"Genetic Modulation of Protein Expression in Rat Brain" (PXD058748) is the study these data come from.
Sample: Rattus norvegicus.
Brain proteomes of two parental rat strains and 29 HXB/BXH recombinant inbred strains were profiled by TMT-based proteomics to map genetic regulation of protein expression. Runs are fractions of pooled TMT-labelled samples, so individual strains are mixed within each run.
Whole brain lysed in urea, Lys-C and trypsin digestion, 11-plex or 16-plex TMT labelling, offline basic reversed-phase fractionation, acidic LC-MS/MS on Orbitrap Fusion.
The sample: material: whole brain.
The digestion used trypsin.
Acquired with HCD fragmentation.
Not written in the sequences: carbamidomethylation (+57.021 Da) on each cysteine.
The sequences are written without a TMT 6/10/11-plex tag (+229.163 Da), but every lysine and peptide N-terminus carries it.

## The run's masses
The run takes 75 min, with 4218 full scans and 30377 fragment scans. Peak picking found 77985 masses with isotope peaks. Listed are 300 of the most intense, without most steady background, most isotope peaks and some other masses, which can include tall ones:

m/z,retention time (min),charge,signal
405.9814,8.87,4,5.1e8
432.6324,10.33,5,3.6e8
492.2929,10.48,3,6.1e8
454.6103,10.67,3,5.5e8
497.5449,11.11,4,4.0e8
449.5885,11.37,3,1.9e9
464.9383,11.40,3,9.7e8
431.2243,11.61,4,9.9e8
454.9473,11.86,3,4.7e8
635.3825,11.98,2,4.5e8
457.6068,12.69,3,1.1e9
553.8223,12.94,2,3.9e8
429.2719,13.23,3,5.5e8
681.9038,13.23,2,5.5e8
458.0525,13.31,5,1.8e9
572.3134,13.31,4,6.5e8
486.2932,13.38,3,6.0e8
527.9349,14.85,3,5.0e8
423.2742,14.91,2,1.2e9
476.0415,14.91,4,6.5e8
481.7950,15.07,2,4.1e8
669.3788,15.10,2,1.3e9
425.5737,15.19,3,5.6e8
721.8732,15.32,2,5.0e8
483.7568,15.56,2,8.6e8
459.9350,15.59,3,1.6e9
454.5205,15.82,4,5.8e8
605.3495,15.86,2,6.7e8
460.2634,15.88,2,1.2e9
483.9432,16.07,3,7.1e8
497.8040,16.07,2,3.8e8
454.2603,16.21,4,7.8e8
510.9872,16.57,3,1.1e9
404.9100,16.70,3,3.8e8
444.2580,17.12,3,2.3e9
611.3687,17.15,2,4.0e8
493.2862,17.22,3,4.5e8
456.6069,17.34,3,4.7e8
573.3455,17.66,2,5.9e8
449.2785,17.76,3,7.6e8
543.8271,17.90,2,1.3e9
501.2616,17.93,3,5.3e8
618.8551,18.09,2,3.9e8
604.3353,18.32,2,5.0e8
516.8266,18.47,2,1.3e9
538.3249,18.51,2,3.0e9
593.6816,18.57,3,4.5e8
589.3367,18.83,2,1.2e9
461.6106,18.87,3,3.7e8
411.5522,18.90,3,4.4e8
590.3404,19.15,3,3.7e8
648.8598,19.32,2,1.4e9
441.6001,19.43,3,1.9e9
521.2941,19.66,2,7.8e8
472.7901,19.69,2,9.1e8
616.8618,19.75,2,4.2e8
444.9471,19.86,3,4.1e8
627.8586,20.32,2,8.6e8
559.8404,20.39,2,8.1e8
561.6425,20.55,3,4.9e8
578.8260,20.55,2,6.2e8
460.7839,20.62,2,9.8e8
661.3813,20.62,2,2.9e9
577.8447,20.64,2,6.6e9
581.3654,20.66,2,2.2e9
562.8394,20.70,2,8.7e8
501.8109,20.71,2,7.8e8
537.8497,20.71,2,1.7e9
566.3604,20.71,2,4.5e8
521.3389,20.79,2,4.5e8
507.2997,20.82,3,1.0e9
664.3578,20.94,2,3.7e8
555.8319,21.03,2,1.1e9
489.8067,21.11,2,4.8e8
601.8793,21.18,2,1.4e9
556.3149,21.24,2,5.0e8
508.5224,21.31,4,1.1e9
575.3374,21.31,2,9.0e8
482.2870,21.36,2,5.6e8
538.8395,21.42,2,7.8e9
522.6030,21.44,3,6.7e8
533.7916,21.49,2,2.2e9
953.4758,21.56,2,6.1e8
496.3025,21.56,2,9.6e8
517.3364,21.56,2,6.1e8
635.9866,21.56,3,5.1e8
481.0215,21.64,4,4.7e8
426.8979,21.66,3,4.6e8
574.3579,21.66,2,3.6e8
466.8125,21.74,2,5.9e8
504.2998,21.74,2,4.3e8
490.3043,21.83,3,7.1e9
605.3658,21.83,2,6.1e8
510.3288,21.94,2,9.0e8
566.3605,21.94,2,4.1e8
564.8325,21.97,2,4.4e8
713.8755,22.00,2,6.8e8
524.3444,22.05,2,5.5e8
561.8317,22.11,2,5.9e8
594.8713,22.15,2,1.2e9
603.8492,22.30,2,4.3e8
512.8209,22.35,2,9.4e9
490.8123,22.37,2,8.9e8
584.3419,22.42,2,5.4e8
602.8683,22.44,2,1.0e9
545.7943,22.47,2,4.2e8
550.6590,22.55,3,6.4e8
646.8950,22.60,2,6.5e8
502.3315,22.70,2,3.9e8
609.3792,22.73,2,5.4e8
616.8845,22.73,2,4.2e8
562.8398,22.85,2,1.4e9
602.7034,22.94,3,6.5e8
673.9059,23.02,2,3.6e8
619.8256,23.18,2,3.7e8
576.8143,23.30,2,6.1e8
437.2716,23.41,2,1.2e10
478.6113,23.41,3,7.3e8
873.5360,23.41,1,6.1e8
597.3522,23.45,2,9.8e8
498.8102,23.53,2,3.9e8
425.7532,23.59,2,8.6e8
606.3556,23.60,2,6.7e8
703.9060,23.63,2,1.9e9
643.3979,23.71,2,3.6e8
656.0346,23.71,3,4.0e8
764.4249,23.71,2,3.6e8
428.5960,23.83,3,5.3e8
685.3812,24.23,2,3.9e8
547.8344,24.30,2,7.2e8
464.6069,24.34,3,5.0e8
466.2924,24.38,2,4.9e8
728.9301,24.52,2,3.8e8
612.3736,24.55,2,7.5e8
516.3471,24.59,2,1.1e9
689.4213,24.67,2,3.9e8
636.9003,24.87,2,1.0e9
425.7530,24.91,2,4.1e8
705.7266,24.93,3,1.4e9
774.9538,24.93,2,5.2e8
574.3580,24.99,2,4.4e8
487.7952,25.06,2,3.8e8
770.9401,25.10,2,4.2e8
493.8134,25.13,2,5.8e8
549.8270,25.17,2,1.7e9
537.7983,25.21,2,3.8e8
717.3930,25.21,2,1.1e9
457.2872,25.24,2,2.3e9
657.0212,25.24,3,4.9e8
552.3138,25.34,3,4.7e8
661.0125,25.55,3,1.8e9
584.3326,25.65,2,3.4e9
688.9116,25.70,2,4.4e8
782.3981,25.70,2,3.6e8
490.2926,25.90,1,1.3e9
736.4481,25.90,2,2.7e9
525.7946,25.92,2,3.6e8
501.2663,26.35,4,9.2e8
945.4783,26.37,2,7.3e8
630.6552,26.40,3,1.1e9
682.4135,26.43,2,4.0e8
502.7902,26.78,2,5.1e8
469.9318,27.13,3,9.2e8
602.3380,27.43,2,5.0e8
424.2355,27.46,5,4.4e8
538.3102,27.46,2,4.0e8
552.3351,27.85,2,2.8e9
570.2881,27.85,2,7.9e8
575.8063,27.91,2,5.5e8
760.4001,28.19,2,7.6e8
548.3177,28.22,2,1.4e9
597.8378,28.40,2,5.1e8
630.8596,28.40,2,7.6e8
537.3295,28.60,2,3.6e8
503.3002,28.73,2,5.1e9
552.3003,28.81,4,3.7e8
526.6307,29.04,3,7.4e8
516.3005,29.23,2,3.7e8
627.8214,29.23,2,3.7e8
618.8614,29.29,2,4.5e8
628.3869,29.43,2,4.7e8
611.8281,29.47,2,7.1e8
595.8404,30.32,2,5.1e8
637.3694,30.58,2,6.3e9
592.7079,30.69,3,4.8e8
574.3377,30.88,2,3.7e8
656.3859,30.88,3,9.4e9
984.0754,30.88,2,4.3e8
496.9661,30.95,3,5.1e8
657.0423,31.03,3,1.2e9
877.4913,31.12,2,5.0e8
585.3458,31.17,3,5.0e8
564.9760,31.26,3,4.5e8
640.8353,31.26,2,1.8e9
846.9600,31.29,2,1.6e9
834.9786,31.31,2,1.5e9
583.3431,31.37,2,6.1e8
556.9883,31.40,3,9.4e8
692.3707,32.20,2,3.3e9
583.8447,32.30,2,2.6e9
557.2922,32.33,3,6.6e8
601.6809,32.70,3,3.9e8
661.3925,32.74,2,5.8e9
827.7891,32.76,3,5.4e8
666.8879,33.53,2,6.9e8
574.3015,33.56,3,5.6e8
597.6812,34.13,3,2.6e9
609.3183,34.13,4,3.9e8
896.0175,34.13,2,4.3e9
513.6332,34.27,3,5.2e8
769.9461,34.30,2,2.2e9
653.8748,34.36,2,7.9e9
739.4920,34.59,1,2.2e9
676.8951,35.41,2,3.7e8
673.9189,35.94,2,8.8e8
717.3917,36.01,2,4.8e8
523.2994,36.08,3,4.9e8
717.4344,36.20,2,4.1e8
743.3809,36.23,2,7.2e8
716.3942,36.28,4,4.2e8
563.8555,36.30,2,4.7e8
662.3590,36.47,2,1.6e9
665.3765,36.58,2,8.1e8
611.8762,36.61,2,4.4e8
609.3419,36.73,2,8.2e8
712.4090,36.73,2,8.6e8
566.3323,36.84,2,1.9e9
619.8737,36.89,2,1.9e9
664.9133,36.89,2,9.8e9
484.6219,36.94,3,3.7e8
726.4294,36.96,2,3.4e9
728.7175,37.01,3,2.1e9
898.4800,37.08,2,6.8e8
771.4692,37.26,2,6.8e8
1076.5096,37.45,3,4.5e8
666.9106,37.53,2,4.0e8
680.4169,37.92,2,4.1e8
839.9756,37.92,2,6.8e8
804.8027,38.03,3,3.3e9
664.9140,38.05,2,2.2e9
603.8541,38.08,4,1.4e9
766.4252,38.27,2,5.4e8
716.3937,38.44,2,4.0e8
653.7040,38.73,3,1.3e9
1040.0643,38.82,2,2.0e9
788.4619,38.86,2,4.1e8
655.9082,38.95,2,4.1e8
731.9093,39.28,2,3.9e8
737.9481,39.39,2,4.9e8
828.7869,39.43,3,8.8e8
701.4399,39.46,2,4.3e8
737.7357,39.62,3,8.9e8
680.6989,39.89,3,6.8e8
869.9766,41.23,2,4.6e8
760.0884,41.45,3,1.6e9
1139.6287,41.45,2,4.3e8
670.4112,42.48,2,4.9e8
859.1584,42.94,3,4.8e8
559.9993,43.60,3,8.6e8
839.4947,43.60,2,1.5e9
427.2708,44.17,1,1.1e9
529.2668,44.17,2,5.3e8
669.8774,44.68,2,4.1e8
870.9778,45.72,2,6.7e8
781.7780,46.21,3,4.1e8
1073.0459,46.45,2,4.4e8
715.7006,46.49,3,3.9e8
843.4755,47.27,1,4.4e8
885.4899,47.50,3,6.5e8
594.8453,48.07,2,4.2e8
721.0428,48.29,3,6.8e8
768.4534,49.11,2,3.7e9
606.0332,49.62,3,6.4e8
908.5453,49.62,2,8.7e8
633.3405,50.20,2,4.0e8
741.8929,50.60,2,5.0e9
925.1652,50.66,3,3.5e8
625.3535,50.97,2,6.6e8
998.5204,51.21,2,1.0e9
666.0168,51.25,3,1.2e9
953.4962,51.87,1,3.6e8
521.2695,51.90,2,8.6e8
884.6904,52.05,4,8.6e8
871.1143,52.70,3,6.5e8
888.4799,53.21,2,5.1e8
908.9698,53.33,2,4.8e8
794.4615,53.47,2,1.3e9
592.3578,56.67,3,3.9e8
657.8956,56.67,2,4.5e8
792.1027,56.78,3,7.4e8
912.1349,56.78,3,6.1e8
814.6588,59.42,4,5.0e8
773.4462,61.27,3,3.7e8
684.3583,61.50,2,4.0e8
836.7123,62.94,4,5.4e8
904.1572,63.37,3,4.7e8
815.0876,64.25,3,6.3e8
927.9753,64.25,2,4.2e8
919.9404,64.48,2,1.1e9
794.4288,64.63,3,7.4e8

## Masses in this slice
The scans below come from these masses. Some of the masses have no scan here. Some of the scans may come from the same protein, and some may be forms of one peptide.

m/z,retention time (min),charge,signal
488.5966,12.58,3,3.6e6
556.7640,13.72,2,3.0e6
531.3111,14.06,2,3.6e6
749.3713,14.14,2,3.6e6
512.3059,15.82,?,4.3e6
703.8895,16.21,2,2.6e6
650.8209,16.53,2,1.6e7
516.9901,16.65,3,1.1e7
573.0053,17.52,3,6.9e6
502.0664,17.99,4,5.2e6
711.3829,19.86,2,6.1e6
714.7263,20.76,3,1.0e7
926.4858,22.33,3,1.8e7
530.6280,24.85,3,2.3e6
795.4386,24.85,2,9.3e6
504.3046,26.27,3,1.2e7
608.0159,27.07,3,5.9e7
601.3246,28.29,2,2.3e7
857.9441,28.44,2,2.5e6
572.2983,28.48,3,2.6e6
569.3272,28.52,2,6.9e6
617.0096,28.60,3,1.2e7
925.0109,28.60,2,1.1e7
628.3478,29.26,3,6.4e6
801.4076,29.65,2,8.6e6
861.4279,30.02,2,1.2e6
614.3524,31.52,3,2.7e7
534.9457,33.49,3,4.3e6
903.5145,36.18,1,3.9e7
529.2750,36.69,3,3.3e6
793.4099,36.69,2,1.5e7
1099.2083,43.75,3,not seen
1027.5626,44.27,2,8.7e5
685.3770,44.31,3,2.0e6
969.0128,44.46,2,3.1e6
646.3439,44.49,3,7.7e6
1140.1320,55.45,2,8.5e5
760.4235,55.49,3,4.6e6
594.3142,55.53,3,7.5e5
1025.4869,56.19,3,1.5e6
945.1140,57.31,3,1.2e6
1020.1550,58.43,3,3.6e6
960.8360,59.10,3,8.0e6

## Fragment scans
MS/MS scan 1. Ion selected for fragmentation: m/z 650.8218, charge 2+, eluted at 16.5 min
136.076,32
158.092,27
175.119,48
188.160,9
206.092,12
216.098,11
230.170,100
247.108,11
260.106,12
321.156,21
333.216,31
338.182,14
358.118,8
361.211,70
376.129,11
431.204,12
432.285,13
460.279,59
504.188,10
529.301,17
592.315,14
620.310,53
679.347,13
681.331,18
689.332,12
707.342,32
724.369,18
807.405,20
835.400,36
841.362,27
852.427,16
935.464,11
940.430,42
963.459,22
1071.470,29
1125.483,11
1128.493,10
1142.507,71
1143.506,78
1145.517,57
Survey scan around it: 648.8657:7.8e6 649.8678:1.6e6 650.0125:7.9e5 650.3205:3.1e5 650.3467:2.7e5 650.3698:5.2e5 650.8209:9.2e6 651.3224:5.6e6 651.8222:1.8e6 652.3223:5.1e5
Best match: MVCSQQYR
Reliability: 99%
Runners-up: n/a
From: Inverted formin 2 (Inf2, A0ABK0LVR6)
Annotated peaks: imm(Y) 136.08 | y1-NH3 158.09 | y1 175.12 | int(SQ) 216.10 | cleaved tag 230.17 | int(VC) 260.11 | y2-NH3 321.16 | a1 333.22 | y2 338.18 | int(CSQ-H2O) 358.12 | b1 361.21 | int(CSQ) 376.13 | a2 432.29 | b2 460.28 | int(CSQQ) 504.19 | a3 592.32 | b3 620.31 | a4 679.35 | y5 681.33 | b4-H2O 689.33 | b4 707.34 | a5 807.41 | b5 835.40 | y6 841.36 | a6 935.46 | y7 940.43 | b6 963.46

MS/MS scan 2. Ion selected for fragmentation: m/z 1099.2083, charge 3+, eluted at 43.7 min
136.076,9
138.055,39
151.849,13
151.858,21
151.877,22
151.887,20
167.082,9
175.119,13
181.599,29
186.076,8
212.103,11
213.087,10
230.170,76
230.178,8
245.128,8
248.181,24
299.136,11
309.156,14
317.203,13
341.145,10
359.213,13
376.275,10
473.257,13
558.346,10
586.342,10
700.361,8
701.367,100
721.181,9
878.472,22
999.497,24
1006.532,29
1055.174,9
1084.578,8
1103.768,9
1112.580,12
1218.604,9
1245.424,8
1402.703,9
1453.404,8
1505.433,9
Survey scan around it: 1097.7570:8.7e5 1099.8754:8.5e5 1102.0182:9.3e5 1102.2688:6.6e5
Best match: ENLDPSNLM(+15.99)PPPNQTPSPDQPFALSTSR
Reliability: 90%
Runners-up: n/a
From: Holocytochrome c-type synthase (Hccs, D3ZL85)
Annotated peaks: y1 175.12 | cleaved tag 230.17 | y2-NH3 245.13 | int(PSN) 299.14 | int(PPN) 309.16 | int(PDQ) 341.15 | b1 359.21 | b2 473.26 | a3 558.35 | b3 586.34 | b4 701.37 | y8 878.47 | b7 999.50 | y9 1006.53 | a8 1084.58 | b8 1112.58 | y11 1218.60 | y13 1402.70

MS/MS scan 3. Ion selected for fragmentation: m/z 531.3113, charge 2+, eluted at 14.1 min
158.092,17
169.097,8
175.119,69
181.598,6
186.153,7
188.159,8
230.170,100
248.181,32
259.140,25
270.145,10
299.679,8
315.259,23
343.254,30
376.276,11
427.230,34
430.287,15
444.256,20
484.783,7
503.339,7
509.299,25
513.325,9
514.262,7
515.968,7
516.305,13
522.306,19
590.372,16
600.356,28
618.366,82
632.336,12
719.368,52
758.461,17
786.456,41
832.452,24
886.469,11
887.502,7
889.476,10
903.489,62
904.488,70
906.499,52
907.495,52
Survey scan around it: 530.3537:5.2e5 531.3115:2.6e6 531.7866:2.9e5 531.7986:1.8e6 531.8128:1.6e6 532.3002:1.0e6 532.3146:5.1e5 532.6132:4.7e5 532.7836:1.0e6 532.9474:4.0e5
Best match: LSTSPATR
Reliability: 99%
Runners-up: n/a
From: Transcription factor 20 (Tcf20, A0A8I5YBI4)
Annotated peaks: y1-NH3 158.09 | int(PA) 169.10 | y1 175.12 | cleaved tag 230.17 | y2-NH3 259.14 | int(PAT) 270.15 | a1 315.26 | b1 343.25 | y4-NH3 427.23 | b2 430.29 | y4 444.26 | a3 503.34 | b3-H2O 513.33 | y5-NH3 514.26 | precursor-H2O²⁺ 522.31 | a4 590.37 | b4-H2O 600.36 | b4 618.37 | y6 632.34 | y7 719.37 | a6 758.46 | b6 786.46 | b7 887.50

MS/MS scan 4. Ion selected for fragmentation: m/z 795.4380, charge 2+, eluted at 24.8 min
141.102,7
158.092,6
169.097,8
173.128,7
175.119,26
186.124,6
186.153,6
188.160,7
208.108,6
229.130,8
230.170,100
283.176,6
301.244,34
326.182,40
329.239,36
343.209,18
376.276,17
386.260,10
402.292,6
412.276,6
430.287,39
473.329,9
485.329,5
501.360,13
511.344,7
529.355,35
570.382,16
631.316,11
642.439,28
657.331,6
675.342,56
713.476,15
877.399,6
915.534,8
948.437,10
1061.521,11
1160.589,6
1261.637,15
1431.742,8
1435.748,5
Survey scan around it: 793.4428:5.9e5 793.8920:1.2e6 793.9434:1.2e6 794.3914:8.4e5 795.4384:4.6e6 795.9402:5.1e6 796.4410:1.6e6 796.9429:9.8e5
Best match: VTVLASDGSSTPAR
Reliability: 99%
Runners-up: n/a
From: Protocadherin 9 (Pcdh9, A0A8I5ZK96)
Annotated peaks: int(PA-CO) 141.10 | y1-NH3 158.09 | int(PA) 169.10 | y1 175.12 | y2-NH3 229.13 | cleaved tag 230.17 | a1 301.24 | y3-NH3 326.18 | b1 329.24 | y3 343.21 | a2 402.29 | b2-H2O 412.28 | b2 430.29 | a3 501.36 | b3-H2O 511.34 | b3 529.36 | b4 642.44 | y7-H2O 657.33 | y7 675.34 | b5 713.48 | y9 877.40 | b7 915.53 | y10 948.44 | y11 1061.52 | y12 1160.59 | y13 1261.64

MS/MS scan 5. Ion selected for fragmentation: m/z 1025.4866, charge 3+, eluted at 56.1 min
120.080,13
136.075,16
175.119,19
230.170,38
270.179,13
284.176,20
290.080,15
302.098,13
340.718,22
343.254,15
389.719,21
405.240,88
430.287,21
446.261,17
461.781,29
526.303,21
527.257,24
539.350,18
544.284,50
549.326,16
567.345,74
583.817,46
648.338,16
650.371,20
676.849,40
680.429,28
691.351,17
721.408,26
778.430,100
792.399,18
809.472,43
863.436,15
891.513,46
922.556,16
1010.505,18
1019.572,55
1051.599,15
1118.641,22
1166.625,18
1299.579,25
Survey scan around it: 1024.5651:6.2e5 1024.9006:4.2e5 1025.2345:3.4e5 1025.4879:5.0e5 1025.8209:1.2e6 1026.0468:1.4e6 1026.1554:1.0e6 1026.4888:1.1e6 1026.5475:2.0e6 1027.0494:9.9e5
Best match: LSHLELEDEGM(+15.99)YICEFATFPTGNR
Reliability: 99%
Runners-up: n/a
From: Nectin-1 (Nectin1, A6J3U6)
Annotated peaks: imm(F) 120.08 | imm(Y) 136.08 | y1 175.12 | cleaved tag 230.17 | b3²⁺ 284.18 | int(CE) 290.08 | int(DEG) 302.10 | b4²⁺ 340.72 | b1 343.25 | b5²⁺ 405.24 | b2 430.29 | b6²⁺ 461.78 | b7²⁺ 526.30 | y5-NH3 527.26 | a3 539.35 | y5 544.28 | b3 567.35 | b8²⁺ 583.82 | b9²⁺ 648.34 | b10²⁺ 676.85 | b4 680.43 | y6 691.35 | y7 792.40 | b5 809.47 | y8 863.44 | b6 922.56 | y9 1010.51 | b7 1051.60 | b8 1166.63 | y11 1299.58

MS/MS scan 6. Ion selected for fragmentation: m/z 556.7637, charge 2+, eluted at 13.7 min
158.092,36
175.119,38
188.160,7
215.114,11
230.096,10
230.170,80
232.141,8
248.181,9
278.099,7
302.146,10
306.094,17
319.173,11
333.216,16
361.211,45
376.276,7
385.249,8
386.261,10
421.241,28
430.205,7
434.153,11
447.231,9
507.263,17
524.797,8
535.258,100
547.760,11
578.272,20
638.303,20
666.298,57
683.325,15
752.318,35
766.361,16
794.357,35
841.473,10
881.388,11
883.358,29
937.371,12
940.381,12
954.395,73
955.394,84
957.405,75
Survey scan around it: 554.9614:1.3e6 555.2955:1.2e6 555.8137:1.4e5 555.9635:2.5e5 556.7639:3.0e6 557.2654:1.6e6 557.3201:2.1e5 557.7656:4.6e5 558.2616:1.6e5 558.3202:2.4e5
Best match: MCLCSGR
Reliability: 60%
Runners-up: none of these, 40%
From: Sirtuin 1 (Sirt1, A0A8I6B0Z5), if the peptide is right
Annotated peaks: y1-NH3 158.09 | y1 175.12 | y2-NH3 215.11 | cleaved tag 230.17 | y2 232.14 | y3-NH3 302.15 | y3 319.17 | a1 333.22 | b1 361.21 | int(CLC) 434.15 | precursor-H2O²⁺ 547.76 | y6 752.32 | a4 766.36 | b4 794.36 | b5 881.39

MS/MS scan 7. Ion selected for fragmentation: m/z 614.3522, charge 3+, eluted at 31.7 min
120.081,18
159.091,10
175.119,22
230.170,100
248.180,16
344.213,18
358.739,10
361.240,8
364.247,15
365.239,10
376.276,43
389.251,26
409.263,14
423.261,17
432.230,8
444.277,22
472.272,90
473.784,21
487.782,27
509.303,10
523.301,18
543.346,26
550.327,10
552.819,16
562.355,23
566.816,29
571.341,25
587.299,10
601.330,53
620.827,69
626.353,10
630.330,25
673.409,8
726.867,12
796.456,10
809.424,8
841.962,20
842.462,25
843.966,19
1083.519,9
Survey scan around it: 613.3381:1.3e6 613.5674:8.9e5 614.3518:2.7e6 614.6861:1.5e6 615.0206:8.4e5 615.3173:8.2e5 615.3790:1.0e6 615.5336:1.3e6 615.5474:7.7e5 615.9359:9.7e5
Best match: KEEEASFWK
Reliability: 99%
Runners-up: n/a
From: Similar to human chromosome 1 open reading frame 198 (C19h1orf198, D3ZY47)
Annotated peaks: imm(F) 120.08 | imm(W) 159.09 | cleaved tag 230.17 | b2²⁺ 358.74 | y1 376.28 | b3²⁺ 423.26 | b4²⁺ 487.78 | b5²⁺ 523.30 | y2 562.36 | b6²⁺ 566.82 | y4 796.46

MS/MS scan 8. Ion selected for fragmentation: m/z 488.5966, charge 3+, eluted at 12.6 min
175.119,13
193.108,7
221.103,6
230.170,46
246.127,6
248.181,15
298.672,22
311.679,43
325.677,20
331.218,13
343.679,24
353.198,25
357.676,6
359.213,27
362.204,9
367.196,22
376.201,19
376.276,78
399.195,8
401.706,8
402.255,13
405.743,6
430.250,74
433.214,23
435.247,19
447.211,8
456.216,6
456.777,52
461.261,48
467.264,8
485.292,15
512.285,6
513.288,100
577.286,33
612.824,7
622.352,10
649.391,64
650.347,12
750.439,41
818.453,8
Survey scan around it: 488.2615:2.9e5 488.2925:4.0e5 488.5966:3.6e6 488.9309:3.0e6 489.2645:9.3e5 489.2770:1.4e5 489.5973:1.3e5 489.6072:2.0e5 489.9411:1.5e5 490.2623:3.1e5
Best match: EAM(+15.99)HTCLK
Reliability: 99%
Runners-up: n/a
From: Phosphatidylinositol 4,5-bisphosphate 3-kinase catalytic subunit beta isoform (Pik3cb, Q9Z1L0)
Annotated peaks: cleaved tag 230.17 | a1 331.22 | b4²⁺ 357.68 | b1 359.21 | y1 376.28 | b5-H2O²⁺ 399.20 | a2 402.26 | b2 430.25 | y5-H2O²⁺ 435.25 | precursor-CH4SO³⁺ 467.26 | b3-CH4SO 513.29 | b3 577.29 | y3 649.39 | b4-CH4SO 650.35 | y4 750.44

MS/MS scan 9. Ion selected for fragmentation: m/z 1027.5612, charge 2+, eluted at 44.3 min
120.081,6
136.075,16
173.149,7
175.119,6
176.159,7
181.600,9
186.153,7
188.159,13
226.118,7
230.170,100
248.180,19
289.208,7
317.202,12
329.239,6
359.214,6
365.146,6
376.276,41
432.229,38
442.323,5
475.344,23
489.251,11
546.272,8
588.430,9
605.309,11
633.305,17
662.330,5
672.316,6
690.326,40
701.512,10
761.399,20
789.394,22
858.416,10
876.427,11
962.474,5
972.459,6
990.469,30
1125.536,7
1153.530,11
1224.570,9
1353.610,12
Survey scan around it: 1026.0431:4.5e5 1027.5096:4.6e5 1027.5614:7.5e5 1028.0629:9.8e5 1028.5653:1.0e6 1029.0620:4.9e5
Best match: SDGGSGVSNYAELIVK
Reliability: 99%
Runners-up: n/a
From: protein-tyrosine-phosphatase (Ptprt, A0ABK0M3K7)
Annotated peaks: imm(Y) 136.08 | cleaved tag 230.17 | a1 289.21 | b1 317.20 | int(SNY) 365.15 | y1 376.28 | b2 432.23 | y2 475.34 | b3 489.25 | b4 546.27 | y3 588.43 | a5 605.31 | b5 633.31 | a6 662.33 | b6-H2O 672.32 | b6 690.33 | y4 701.51 | a7 761.40 | b7 789.39 | b8-H2O 858.42 | b8 876.43 | a9 962.47 | b9-H2O 972.46 | b9 990.47 | a10 1125.54 | b10 1153.53 | b11 1224.57 | b12 1353.61

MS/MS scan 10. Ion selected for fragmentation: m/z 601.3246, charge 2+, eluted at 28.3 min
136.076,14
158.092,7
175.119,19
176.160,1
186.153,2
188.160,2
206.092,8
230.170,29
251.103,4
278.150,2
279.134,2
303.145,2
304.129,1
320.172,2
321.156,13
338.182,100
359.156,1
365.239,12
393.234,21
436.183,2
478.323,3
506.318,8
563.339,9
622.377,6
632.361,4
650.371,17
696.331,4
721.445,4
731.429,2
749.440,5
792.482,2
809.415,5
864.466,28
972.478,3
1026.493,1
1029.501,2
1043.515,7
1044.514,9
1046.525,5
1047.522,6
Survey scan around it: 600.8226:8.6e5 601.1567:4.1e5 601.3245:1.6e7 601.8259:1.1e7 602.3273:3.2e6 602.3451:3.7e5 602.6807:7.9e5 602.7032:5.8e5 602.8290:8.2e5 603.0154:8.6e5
Best match: YLGSVDYR
Reliability: 99%
Runners-up: n/a
From: Phosphofurin acidic cluster sorting protein 2 (Pacs2, D3ZJG4)
Annotated peaks: imm(Y) 136.08 | y1-NH3 158.09 | y1 175.12 | cleaved tag 230.17 | y2-H2O 320.17 | y2-NH3 321.16 | y2 338.18 | int(GSVD) 359.16 | a1 365.24 | b1 393.23 | y3-NH3 436.18 | a2 478.32 | b2 506.32 | b3 563.34 | a4 622.38 | b4-H2O 632.36 | b4 650.37 | y6 696.33 | a5 721.45 | b5-H2O 731.43 | b5 749.44 | y7 809.42 | b6 864.47

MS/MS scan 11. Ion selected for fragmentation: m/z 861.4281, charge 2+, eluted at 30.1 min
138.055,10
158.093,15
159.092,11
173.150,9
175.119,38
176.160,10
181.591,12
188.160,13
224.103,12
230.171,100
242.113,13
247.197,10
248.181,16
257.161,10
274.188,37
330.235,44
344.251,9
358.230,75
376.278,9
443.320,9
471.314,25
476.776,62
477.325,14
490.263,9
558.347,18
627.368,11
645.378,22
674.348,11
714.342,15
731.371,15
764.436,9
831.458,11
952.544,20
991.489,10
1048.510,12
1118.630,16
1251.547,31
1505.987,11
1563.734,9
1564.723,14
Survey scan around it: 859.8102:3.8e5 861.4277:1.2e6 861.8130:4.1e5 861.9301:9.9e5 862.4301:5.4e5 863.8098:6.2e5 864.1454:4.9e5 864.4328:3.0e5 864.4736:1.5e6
Best match: QLSSWCGPSSEVR
Reliability: 99%
Runners-up: n/a
From: POP1 homolog, ribonuclease P/MRP subunit (Pop1, D4AE75)
Annotated peaks: y1-NH3 158.09 | imm(W) 159.09 | y1 175.12 | int(GPS-H2O) 224.10 | cleaved tag 230.17 | int(GPS) 242.11 | y2-NH3 257.16 | y2 274.19 | a1 330.24 | b1 358.23 | a2 443.32 | b2 471.31 | y4 490.26 | b3 558.35 | b4-H2O 627.37 | b4 645.38 | y6 674.35 | y7-NH3 714.34 | y7 731.37 | b5 831.46 | b6 991.49 | b7 1048.51 | y11 1251.55

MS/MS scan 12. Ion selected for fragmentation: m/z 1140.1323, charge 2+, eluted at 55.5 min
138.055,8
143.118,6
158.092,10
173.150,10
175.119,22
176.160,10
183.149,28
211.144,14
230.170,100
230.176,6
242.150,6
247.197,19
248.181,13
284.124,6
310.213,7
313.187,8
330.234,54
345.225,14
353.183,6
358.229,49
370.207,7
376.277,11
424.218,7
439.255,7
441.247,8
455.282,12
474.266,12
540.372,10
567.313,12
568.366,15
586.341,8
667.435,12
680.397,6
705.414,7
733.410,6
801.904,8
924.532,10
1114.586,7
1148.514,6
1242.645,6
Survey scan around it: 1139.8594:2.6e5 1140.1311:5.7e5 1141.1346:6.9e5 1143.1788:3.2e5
Best match: QPIVEQIQAIQQAEEGLR
Reliability: 99%
Runners-up: n/a
From: Spectrin repeat containing nuclear envelope protein 1 (Syne1, A0ABK0LEP2)
Annotated peaks: y1-NH3 158.09 | y1 175.12 | int(PI-CO) 183.15 | int(PI) 211.14 | cleaved tag 230.17 | int(QI) 242.15 | int(PIV) 310.21 | int(IQA) 313.19 | a1 330.23 | y3 345.23 | b1 358.23 | int(QIQ) 370.21 | int(PIVE) 439.26 | int(QIQA) 441.25 | b2 455.28 | y4 474.27 | a3 540.37 | int(PIVEQ) 567.31 | b3 568.37 | b4 667.44 | int(PIVEQI) 680.40 | b6 924.53 | y10 1114.59 | y11 1242.65

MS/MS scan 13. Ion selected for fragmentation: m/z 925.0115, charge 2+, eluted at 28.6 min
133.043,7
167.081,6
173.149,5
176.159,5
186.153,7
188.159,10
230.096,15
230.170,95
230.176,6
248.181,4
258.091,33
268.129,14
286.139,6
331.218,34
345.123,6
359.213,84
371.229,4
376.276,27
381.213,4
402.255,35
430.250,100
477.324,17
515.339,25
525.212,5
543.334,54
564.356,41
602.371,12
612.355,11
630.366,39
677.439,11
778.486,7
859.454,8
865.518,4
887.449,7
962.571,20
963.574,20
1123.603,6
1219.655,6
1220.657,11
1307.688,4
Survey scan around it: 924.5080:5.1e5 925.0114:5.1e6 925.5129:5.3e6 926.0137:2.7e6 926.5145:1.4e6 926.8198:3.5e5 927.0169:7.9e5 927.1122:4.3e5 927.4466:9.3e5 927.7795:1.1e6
Best match: EALSPCPSTISTK
Reliability: 99%
Runners-up: n/a
From: Calmodulin-regulated spectrin-associated protein 2 (Camsap2, D4AEC2)
Annotated peaks: imm(C(cam)) 133.04 | int(PC-CO) 230.10 | cleaved tag 230.17 | int(PC) 258.09 | int(PST-H2O) 268.13 | int(PST) 286.14 | a1 331.22 | int(SPC) 345.12 | b1 359.21 | y1 376.28 | a2 402.26 | b2 430.25 | y2 477.32 | a3 515.34 | b3 543.33 | y3 564.36 | a4 602.37 | b4-H2O 612.36 | b4 630.37 | y4 677.44 | y5 778.49 | a6 859.45 | y6 865.52 | b6 887.45 | y7 962.57 | y7+i 963.57 | y9 1219.66

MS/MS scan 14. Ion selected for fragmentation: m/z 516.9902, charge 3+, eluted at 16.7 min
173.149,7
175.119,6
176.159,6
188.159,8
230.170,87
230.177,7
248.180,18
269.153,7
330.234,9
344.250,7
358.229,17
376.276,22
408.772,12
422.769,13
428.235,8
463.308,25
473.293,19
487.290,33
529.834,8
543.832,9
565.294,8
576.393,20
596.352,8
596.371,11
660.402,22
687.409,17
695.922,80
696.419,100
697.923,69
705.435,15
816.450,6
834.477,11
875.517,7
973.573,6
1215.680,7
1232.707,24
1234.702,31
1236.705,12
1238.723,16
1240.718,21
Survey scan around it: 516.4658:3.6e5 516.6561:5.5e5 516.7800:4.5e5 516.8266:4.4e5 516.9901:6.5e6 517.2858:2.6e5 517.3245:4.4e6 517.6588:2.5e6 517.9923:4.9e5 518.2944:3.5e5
Best match: QKEELSK
Reliability: 99%
Runners-up: n/a
From: Dematin actin binding protein (Dmtn, A0A8I6AT61)
Annotated peaks: cleaved tag 230.17 | a1 330.23 | b1 358.23 | y1 376.28 | b3²⁺ 422.77 | y2 463.31 | b4²⁺ 487.29 | b5²⁺ 543.83 | y3 576.39 | y6²⁺ 596.37 | y4 705.44 | y5 834.48 | b4 973.57

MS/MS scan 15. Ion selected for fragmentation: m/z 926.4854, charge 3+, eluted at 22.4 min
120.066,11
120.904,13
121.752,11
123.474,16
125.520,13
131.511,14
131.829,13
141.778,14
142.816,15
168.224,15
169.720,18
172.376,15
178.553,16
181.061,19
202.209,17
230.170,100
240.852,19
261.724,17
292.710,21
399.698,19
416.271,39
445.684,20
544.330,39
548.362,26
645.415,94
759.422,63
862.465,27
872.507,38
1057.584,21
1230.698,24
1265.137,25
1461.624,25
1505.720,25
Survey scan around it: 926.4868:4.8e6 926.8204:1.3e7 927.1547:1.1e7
Best match: SVQTNLGQNQGSSSQNTATPTAK
Reliability: 90%
Runners-up: n/a
From: Inverted formin 2 (Inf2, A0ABK0LVR6)
Annotated peaks: cleaved tag 230.17 | b2 416.27 | b3 544.33 | y3 548.36 | y4 645.42 | b5 759.42 | b6 872.51 | b8 1057.58

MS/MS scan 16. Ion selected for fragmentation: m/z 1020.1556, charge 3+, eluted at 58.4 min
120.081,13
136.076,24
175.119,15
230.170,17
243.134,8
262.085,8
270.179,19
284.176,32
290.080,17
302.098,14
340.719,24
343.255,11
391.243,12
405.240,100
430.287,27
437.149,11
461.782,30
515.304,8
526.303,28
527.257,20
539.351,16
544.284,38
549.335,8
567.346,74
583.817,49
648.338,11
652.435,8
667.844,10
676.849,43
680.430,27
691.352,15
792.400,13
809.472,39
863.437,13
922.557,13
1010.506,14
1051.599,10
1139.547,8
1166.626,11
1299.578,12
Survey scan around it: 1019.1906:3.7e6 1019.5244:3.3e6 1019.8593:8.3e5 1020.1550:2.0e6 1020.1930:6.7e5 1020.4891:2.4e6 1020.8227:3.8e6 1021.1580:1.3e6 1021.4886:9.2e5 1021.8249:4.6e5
Compared with scan 5, this peptide measures about 15.99 Da lighter. Recurring here: scan 5's b10²⁺, y1, y5, y6, y7, y8, y9 and y11.
Best match: LSHLELEDEGMYICEFATFPTGNR
Reliability: 99%
Runners-up: n/a
From: Nectin-1 (Nectin1, A6J3U6)
Annotated peaks: imm(F) 120.08 | imm(Y) 136.08 | y1 175.12 | cleaved tag 230.17 | int(LE) 243.13 | int(CE-CO) 262.09 | b3²⁺ 284.18 | int(CE) 290.08 | int(DEG) 302.10 | b4²⁺ 340.72 | b1 343.26 | b5²⁺ 405.24 | b2 430.29 | int(CEF) 437.15 | b6²⁺ 461.78 | b7²⁺ 526.30 | y5-NH3 527.26 | a3 539.35 | y5 544.28 | b3-H2O 549.34 | b3 567.35 | b8²⁺ 583.82 | b9²⁺ 648.34 | a4 652.44 | b10-H2O²⁺ 667.84 | b10²⁺ 676.85 | b4 680.43 | y6 691.35 | y7 792.40 | b5 809.47 | y8 863.44 | b6 922.56 | y9 1010.51 | b7 1051.60 | y10 1139.55 | b8 1166.63 | y11 1299.58

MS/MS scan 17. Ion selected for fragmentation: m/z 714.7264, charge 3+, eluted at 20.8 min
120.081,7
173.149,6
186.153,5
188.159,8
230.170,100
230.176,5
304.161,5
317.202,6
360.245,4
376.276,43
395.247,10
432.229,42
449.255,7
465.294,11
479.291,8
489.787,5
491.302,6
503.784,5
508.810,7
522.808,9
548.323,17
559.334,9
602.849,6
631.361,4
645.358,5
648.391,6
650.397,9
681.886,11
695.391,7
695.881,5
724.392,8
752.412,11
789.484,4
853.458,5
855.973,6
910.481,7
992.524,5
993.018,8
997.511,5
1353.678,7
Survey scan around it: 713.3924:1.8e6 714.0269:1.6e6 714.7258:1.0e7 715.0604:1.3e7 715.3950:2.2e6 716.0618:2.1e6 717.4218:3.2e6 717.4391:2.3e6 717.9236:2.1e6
Best match: SDKPASTSGTGFGDK
Reliability: 99%
Runners-up: n/a
From: Nuclear pore complex protein Nup153 (Nup153, P49791)
Annotated peaks: imm(F) 120.08 | cleaved tag 230.17 | b1 317.20 | y1 376.28 | b3²⁺ 395.25 | b2 432.23 | b5²⁺ 479.29 | y2 491.30 | b6²⁺ 522.81 | y3 548.32 | b9²⁺ 645.36 | y4 695.39 | b10²⁺ 695.88 | b11²⁺ 724.39 | y5 752.41 | b3 789.48 | y6 853.46 | y13²⁺ 855.97 | y7 910.48 | y8 997.51 | y12 1353.68

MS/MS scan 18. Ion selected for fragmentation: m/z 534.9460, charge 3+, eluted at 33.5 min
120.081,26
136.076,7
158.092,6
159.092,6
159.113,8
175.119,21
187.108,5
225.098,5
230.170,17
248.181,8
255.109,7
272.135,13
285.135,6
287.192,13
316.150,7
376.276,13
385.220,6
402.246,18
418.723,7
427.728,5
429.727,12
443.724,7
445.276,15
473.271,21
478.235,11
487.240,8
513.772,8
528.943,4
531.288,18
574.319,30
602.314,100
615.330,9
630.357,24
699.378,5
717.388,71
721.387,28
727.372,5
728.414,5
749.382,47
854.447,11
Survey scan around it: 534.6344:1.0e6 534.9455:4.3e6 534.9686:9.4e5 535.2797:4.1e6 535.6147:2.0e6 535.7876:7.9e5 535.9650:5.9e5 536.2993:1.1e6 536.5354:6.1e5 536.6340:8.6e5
Best match: GWEFHSVELNR
Reliability: 99%
Runners-up: n/a
From: Endosome-lysosome associated apoptosis and autophagy regulator 1 (Elapor1, F1MAB2)
Annotated peaks: imm(F) 120.08 | y1-NH3 158.09 | imm(W) 159.09 | int(SV-CO) 159.11 | y1 175.12 | int(SV) 187.11 | int(HS) 225.10 | cleaved tag 230.17 | y2-NH3 272.14 | int(FH) 285.14 | b1 287.19 | int(SVE) 316.15 | y3-NH3 385.22 | y3 402.25 | y7-H2O²⁺ 418.72 | y7²⁺ 427.73 | b5²⁺ 443.72 | a2 445.28 | b2 473.27 | b6-H2O²⁺ 478.24 | b6²⁺ 487.24 | precursor-H2O³⁺ 528.94 | y4 531.29 | a3 574.32 | b3 602.31 | y5 630.36 | y6-H2O 699.38 | y6 717.39 | a4 721.39 | b4 749.38 | y7 854.45

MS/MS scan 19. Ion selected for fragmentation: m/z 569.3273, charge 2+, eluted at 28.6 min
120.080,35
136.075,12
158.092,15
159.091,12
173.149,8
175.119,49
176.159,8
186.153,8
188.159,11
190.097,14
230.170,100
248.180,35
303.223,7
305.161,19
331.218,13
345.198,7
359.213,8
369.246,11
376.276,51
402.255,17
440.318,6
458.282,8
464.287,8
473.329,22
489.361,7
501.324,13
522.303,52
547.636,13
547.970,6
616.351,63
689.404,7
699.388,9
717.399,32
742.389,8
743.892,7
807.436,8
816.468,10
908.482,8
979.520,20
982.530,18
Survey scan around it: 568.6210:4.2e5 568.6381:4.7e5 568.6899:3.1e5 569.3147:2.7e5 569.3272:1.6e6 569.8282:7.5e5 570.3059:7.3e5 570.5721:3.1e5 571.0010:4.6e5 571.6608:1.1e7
Best match: TAVDTVFR
Reliability: 99%
Runners-up: n/a
From: Kelch-like family member 13 (Klhl13, F1LM44)
Annotated peaks: imm(F) 120.08 | y1-NH3 158.09 | y1 175.12 | cleaved tag 230.17 | a1 303.22 | y2-NH3 305.16 | b1 331.22 | b2 402.26 | a3 473.33 | b3 501.32 | y4 522.30 | b4 616.35 | a5 689.40 | b5-H2O 699.39 | b5 717.40 | y7 807.44 | b6 816.47

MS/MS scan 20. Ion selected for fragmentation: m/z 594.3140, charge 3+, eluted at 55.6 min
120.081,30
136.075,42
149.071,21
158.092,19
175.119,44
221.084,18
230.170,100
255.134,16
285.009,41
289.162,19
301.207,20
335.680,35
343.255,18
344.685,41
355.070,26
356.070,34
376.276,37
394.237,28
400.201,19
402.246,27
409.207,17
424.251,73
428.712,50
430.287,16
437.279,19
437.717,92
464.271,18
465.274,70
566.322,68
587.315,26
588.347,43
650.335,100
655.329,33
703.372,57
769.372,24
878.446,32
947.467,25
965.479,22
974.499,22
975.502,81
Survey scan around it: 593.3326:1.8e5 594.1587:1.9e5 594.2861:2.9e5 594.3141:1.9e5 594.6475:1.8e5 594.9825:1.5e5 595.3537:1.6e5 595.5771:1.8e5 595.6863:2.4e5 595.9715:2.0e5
Best match: AFSDLDSIDSVLGGR
Reliability: 99%
Runners-up: n/a
From: Prominin 1 (Prom1, A0A0G2JWD0)
Annotated peaks: imm(F) 120.08 | y1-NH3 158.09 | y1 175.12 | cleaved tag 230.17 | y3 289.16 | b1 301.21 | y4 402.25 | y6 588.35 | b4 650.34 | y7 703.37 | b6 878.45 | b7-H2O 947.47 | b7 965.48

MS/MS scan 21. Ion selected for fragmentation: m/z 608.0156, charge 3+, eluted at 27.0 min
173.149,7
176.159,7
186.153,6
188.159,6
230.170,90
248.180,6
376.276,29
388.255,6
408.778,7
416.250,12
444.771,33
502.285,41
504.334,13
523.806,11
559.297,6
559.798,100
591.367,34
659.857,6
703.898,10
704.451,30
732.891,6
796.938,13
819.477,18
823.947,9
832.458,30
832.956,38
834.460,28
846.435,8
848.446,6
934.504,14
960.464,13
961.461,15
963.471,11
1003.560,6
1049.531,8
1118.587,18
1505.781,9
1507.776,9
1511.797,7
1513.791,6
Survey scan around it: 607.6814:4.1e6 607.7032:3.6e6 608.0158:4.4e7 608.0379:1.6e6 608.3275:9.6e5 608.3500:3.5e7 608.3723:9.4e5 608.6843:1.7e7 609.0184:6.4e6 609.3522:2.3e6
Best match: WKDDDISQK
Reliability: 99%
Runners-up: n/a
From: Holocytochrome c-type synthase (Hccs, D3ZL85)
Annotated peaks: cleaved tag 230.17 | y1 376.28 | a1 388.26 | b1 416.25 | b3²⁺ 444.77 | b4²⁺ 502.29 | y2 504.33 | b5²⁺ 559.80 | y3 591.37 | b7²⁺ 659.86 | y8²⁺ 703.90 | y4 704.45 | y5 819.48 | y6 934.50 | b4 1003.56 | y7 1049.53 | b5 1118.59

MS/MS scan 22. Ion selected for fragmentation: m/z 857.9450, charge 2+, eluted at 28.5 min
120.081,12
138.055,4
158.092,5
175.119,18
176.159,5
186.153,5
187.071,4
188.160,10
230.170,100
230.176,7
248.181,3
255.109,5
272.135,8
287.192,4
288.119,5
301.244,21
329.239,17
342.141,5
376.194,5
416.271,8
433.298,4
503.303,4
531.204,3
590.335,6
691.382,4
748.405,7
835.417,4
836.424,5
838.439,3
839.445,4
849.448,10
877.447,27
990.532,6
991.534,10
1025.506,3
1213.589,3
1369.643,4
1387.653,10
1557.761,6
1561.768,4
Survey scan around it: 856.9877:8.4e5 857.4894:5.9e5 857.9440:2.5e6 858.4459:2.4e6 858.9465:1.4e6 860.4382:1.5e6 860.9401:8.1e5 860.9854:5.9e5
Best match: VSSSTGEIFTTSNR
Reliability: 99%
Runners-up: n/a
From: Protocadherin 9 (Pcdh9, A0A8I5ZK96)
Annotated peaks: imm(F) 120.08 | y1-NH3 158.09 | y1 175.12 | int(GE) 187.07 | cleaved tag 230.17 | y2-NH3 272.14 | int(TGE) 288.12 | a1 301.24 | b1 329.24 | y3 376.19 | b2 416.27 | b3 503.30 | b4 590.34 | b5 691.38 | b6 748.41 | y7 838.44 | a7 849.45 | b7 877.45 | b8 990.53

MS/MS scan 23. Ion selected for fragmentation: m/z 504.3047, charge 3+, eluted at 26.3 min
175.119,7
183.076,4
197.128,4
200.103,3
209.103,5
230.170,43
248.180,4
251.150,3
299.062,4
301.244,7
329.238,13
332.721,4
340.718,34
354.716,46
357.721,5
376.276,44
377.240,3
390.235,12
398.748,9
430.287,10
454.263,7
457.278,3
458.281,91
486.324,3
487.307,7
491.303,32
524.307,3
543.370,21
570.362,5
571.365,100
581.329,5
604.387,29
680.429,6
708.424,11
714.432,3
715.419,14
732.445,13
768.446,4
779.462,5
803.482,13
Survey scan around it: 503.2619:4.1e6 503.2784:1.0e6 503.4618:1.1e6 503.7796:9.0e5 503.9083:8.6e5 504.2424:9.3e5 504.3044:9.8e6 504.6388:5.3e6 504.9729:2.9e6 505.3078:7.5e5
Best match: VELHAQLDK
Reliability: 99%
Runners-up: n/a
From: Spectrin repeat containing nuclear envelope protein 1 (Syne1, A0ABK0LEP2)
Annotated peaks: int(AQ) 200.10 | int(HA) 209.10 | cleaved tag 230.17 | int(LH) 251.15 | a1 301.24 | b1 329.24 | b4²⁺ 354.72 | y4-H2O²⁺ 357.72 | y1 376.28 | b5²⁺ 390.24 | a2 430.29 | b6²⁺ 454.26 | b2 458.28 | y2 491.30 | a3 543.37 | b3 571.37 | y3 604.39 | a4 680.43 | b4 708.42 | y4-H2O 714.43 | y4-NH3 715.42 | y4 732.45 | b5 779.46 | y5 803.48

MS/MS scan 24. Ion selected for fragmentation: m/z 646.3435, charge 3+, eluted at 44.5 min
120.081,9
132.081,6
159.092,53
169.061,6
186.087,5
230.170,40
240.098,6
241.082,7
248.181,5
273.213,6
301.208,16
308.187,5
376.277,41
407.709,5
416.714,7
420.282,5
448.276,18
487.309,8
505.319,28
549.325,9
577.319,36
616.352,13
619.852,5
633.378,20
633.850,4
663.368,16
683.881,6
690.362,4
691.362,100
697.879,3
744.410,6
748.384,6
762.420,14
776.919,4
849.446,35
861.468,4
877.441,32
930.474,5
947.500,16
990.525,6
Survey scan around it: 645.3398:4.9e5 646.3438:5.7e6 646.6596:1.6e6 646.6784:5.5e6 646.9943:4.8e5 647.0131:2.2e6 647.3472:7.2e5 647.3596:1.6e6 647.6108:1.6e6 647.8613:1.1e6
Best match: AFENWLGQEQEK
Reliability: 99%
Runners-up: n/a
From: Spectrin repeat containing nuclear envelope protein 1 (Syne1, A0ABK0LEP2)
Annotated peaks: imm(F) 120.08 | imm(W) 159.09 | int(GQ) 186.09 | cleaved tag 230.17 | a1 273.21 | b1 301.21 | y3-H2O²⁺ 308.19 | y1 376.28 | a2 420.28 | b2 448.28 | y2-H2O 487.31 | y2 505.32 | a3 549.33 | b3 577.32 | y3-NH3 616.35 | y3 633.38 | a4 663.37 | b4 691.36 | y4-H2O 744.41 | y4 762.42 | a5 849.45 | b5 877.44 | y6-NH3 930.47 | y6 947.50 | b6 990.53

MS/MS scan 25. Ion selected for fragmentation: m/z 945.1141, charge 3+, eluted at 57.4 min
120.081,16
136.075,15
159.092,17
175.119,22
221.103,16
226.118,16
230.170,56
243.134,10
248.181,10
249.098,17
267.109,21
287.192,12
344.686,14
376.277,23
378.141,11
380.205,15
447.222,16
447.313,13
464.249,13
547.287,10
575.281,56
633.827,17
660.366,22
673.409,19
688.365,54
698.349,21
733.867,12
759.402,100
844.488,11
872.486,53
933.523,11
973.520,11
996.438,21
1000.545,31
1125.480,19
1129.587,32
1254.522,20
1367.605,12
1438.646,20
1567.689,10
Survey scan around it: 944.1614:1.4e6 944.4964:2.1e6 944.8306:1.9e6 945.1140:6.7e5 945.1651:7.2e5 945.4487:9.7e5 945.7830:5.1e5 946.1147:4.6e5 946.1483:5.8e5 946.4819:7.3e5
Best match: GCQLALQEHEALEEAMQSMWSR
Reliability: 99%
Runners-up: n/a
From: Spectrin repeat containing nuclear envelope protein 1 (Syne1, A0ABK0LEP2)
Annotated peaks: imm(W) 159.09 | y1 175.12 | cleaved tag 230.17 | int(LE) 243.13 | int(EH-H2O) 249.10 | int(EH) 267.11 | b1 287.19 | b2 447.22 | a3 547.29 | b3 575.28 | b9²⁺ 633.83 | a4 660.37 | b4 688.37 | b10²⁺ 698.35 | b11²⁺ 733.87 | b5 759.40 | a6 844.49 | b6 872.49 | y8 996.44 | b7 1000.55 | y9 1125.48 | b8 1129.59 | y10 1254.52 | y11 1367.61 | y12 1438.65 | y13 1567.69

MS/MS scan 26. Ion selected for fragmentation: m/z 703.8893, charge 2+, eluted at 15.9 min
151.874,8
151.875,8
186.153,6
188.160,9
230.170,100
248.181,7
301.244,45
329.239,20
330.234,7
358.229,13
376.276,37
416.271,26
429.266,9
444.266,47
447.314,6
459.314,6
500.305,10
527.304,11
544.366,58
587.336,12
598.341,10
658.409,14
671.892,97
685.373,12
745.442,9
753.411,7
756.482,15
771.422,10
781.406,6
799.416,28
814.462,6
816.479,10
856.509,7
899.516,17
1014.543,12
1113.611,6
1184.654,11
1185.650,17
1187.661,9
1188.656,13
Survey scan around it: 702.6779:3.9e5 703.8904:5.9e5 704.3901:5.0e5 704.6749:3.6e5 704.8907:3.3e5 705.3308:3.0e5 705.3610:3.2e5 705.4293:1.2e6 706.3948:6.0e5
Best match: VDM(+15.99)ASNPAK
Reliability: 99%
Runners-up: n/a
From: Tenascin (Tnc, B2LYI9)
Annotated peaks: cleaved tag 230.17 | a1 301.24 | b1 329.24 | y1 376.28 | a2 416.27 | b2 444.27 | y2 447.31 | b3-CH4SO 527.30 | y3 544.37 | b4-CH4SO 598.34 | y4 658.41 | precursor-CH4SO²⁺ 671.89 | b5-CH4SO 685.37 | y5 745.44 | b6-CH4SO 799.42 | y6 816.48 | y7-CH4SO 899.52 | y8-CH4SO 1014.54

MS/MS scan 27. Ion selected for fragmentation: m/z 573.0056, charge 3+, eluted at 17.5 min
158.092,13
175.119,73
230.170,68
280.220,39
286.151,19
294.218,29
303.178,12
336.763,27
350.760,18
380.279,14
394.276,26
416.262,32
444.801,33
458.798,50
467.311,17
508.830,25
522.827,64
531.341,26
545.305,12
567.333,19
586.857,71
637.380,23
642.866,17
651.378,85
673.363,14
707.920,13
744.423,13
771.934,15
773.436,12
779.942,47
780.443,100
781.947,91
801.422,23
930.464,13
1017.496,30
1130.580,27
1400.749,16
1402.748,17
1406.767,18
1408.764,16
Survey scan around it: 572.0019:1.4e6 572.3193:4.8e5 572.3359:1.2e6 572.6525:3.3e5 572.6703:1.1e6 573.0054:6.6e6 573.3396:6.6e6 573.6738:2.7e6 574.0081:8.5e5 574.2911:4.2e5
Best match: KLSEQQELQR
Reliability: 99%
Runners-up: n/a
From: Spectrin repeat containing nuclear envelope protein 1 (Syne1, A0ABK0LEP2)
Annotated peaks: y1-NH3 158.09 | y1 175.12 | cleaved tag 230.17 | y2-NH3 286.15 | b1²⁺ 294.22 | y2 303.18 | b2²⁺ 350.76 | b3²⁺ 394.28 | y3 416.26 | b4²⁺ 458.80 | b5²⁺ 522.83 | y4 545.31 | precursor-NH3³⁺ 567.33 | b6²⁺ 586.86 | b7-NH3²⁺ 642.87 | b7²⁺ 651.38 | y5 673.36 | b8²⁺ 707.92 | y6 801.42 | y7 930.46 | y8 1017.50 | y9 1130.58

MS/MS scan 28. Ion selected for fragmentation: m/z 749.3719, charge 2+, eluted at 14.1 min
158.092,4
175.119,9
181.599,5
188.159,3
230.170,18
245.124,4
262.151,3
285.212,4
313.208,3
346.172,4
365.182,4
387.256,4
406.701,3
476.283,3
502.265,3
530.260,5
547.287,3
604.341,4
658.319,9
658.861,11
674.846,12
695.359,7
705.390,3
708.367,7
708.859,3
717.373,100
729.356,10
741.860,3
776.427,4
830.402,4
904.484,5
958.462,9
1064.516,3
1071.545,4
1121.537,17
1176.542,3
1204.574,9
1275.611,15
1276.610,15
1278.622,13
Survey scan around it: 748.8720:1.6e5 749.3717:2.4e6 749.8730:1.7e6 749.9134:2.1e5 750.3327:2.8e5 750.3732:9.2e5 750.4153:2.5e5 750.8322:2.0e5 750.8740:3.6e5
Best match: M(+15.99)GCQATQLTSR
Reliability: 99%
Runners-up: n/a
From: Spectrin repeat containing nuclear envelope protein 1 (Syne1, A0ABK0LEP2)
Annotated peaks: y1-NH3 158.09 | y1 175.12 | cleaved tag 230.17 | y2-NH3 245.12 | y2 262.15 | y3-NH3 346.17 | y4 476.28 | b3-CH4SO 530.26 | y5 604.34 | b4-CH4SO 658.32 | y6 705.39 | precursor-CH4SO²⁺ 717.37 | b5-CH4SO 729.36 | y7 776.43 | b6-CH4SO 830.40 | y8 904.48 | b7-CH4SO 958.46 | y9 1064.52 | b8-CH4SO 1071.55 | y10 1121.54

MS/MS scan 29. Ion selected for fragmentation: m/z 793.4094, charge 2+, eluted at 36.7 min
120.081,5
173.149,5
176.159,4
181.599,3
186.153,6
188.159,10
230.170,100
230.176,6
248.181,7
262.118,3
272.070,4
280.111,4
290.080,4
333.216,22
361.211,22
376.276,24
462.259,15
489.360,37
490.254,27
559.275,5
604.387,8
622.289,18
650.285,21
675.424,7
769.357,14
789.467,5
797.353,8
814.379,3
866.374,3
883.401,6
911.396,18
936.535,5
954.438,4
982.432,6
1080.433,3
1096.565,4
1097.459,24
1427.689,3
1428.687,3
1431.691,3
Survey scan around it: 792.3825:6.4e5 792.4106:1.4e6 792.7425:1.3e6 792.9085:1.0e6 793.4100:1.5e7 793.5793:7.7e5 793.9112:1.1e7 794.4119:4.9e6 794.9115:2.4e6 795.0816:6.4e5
Best match: MECFNADLK
Reliability: 99%
Runners-up: n/a
From: Sorting nexin-30 (Snx30, A0ABK0LGZ3)
Annotated peaks: imm(F) 120.08 | cleaved tag 230.17 | int(FN) 262.12 | int(EC-H2O) 272.07 | int(EC) 290.08 | a1 333.22 | b1 361.21 | y1 376.28 | a2 462.26 | y2 489.36 | b2 490.25 | y3 604.39 | a3 622.29 | b3 650.29 | y4 675.42 | a4 769.36 | y5 789.47 | b4 797.35 | a5 883.40 | b5 911.40 | y6 936.54 | a6 954.44 | b6 982.43 | b7-NH3 1080.43 | y7 1096.57 | b7 1097.46

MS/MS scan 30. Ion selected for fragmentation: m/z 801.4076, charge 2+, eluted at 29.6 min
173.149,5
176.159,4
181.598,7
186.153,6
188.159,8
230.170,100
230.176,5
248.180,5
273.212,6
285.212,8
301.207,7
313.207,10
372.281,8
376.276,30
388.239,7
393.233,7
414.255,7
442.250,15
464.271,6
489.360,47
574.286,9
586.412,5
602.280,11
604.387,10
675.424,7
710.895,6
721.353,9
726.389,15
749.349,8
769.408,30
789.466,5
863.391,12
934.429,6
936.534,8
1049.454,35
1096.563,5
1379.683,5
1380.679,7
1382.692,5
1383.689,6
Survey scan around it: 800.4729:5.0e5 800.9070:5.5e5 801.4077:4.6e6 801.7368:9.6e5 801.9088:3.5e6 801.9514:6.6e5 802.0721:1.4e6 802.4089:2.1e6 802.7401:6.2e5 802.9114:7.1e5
Compared with scan 29, the neutral mass is about 16.00 Da heavier. The peaks in common include scan 29's y1, y2, y3, y4, y5, y6 and y7.
Best match: M(+15.99)ECFNADLK
Reliability: 99%
Runners-up: n/a
From: Sorting nexin-30 (Snx30, A0ABK0LGZ3)
Annotated peaks: cleaved tag 230.17 | y1 376.28 | b2-CH4SO 442.25 | y2 489.36 | b3-CH4SO 602.28 | y3 604.39 | y4 675.42 | b4-CH4SO 749.35 | precursor-CH4SO²⁺ 769.41 | y5 789.47 | b5-CH4SO 863.39 | b6-CH4SO 934.43 | y6 936.53 | b7-CH4SO 1049.45 | y7 1096.56

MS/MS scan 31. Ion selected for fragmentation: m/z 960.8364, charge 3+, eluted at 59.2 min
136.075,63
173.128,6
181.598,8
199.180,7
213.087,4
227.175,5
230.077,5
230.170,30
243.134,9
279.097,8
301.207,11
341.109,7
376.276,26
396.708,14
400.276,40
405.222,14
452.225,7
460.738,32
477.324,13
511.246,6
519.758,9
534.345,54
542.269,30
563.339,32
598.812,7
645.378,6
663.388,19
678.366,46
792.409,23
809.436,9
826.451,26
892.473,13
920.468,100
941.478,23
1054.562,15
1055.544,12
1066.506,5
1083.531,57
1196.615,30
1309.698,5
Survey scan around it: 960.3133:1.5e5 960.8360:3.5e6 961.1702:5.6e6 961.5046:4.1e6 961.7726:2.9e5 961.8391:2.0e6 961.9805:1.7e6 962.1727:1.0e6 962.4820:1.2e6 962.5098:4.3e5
Best match: AVYDNQYLLETSSLLDYEGTK
Reliability: 99%
Runners-up: n/a
From: Protocadherin 9 (Pcdh9, A0A8I5ZK96)
Annotated peaks: imm(Y) 136.08 | int(LL-CO) 199.18 | int(LL) 227.18 | int(DN) 230.08 | cleaved tag 230.17 | int(LE) 243.13 | int(YD) 279.10 | b1 301.21 | y1 376.28 | b2 400.28 | y2 477.32 | y3 534.35 | b3 563.34 | y4-H2O 645.38 | y4 663.39 | b4 678.37 | b5 792.41 | y5 826.45 | a6 892.47 | b6 920.47 | y6 941.48 | y7 1054.56 | b7-NH3 1066.51 | b7 1083.53 | b8 1196.62 | b9 1309.70

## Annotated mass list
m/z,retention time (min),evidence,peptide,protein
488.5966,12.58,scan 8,EAM(+15.99)HTCLK,Pik3cb
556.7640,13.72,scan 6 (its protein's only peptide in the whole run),MCLCSGR (uncertain),"Sirt1, if the peptide is right (rests on one peptide)"
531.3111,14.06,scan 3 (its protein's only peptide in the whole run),LSTSPATR,Tcf20 (rests on one peptide)
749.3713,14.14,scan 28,M(+15.99)GCQATQLTSR,Syne1
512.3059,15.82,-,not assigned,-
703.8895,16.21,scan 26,VDM(+15.99)ASNPAK,Tnc
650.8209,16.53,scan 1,MVCSQQYR,Inf2
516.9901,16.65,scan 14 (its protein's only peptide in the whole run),QKEELSK,Dmtn (rests on one peptide)
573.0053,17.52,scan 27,KLSEQQELQR,Syne1
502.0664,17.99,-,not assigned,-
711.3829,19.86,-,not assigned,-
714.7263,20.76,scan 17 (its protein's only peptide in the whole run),SDKPASTSGTGFGDK,Nup153 (rests on one peptide)
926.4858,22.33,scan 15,SVQTNLGQNQGSSSQNTATPTAK,Inf2
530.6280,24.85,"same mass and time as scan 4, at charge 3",VTVLASDGSSTPAR,Pcdh9
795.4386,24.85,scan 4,VTVLASDGSSTPAR,Pcdh9
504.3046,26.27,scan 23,VELHAQLDK,Syne1
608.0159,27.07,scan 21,WKDDDISQK,Hccs
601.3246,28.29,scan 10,YLGSVDYR,Pacs2
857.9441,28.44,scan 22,VSSSTGEIFTTSNR,Pcdh9
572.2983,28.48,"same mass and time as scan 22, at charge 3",VSSSTGEIFTTSNR,Pcdh9
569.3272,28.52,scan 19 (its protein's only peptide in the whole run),TAVDTVFR,Klhl13 (rests on one peptide)
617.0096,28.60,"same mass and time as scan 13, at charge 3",EALSPCPSTISTK,Camsap2
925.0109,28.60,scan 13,EALSPCPSTISTK,Camsap2
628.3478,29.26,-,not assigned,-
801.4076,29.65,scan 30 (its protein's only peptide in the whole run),M(+15.99)ECFNADLK,Snx30 (rests on one peptide)
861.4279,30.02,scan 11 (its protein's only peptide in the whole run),QLSSWCGPSSEVR,Pop1 (rests on one peptide)
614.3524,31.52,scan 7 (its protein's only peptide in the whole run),KEEEASFWK,C19h1orf198 (rests on one peptide)
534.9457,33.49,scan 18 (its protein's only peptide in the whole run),GWEFHSVELNR,Elapor1 (rests on one peptide)
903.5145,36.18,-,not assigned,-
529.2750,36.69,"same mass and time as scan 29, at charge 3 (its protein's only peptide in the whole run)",MECFNADLK,Snx30 (rests on one peptide)
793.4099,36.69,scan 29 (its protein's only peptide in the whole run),MECFNADLK,Snx30 (rests on one peptide)
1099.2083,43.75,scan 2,ENLDPSNLM(+15.99)PPPNQTPSPDQPFALSTSR,Hccs
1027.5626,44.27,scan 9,SDGGSGVSNYAELIVK,Ptprt
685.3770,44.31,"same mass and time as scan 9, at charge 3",SDGGSGVSNYAELIVK,Ptprt
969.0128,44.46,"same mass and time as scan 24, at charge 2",AFENWLGQEQEK,Syne1
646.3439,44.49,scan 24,AFENWLGQEQEK,Syne1
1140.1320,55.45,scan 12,QPIVEQIQAIQQAEEGLR,Syne1
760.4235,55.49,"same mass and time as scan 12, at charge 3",QPIVEQIQAIQQAEEGLR,Syne1
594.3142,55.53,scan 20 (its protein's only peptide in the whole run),AFSDLDSIDSVLGGR,Prom1 (rests on one peptide)
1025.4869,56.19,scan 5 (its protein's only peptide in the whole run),LSHLELEDEGM(+15.99)YICEFATFPTGNR,Nectin1 (rests on one peptide)
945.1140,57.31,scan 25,GCQLALQEHEALEEAMQSMWSR,Syne1
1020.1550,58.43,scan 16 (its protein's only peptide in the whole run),LSHLELEDEGMYICEFATFPTGNR,Nectin1 (rests on one peptide)
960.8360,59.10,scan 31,AVYDNQYLLETSSLLDYEGTK,Pcdh9

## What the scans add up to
- Scans 1 and 15: 2 peptides of Inverted formin 2 (Inf2, A0ABK0LVR6). These scans cover residues 195-202 and 384-406 of its 1286 residues.
- Scans 2 and 21: 2 peptides of Holocytochrome c-type synthase (Hccs, D3ZL85). These scans cover residues 83-110 and 143-151 of its 274 residues.
- Scans 4, 22 and 31: 3 peptides of Protocadherin 9 (Pcdh9, A0A8I5ZK96). These scans cover residues 78-91, 328-341 and 413-433 of its 1237 residues.
- Scans 12, 23, 24, 25, 27 and 28: 6 peptides of Spectrin repeat containing nuclear envelope protein 1 (Syne1, A0ABK0LEP2). These scans cover residues 2606-2627, 3491-3502, 3663-3673, 4584-4592, 6520-6537 and 7928-7937 of its 8820 residues.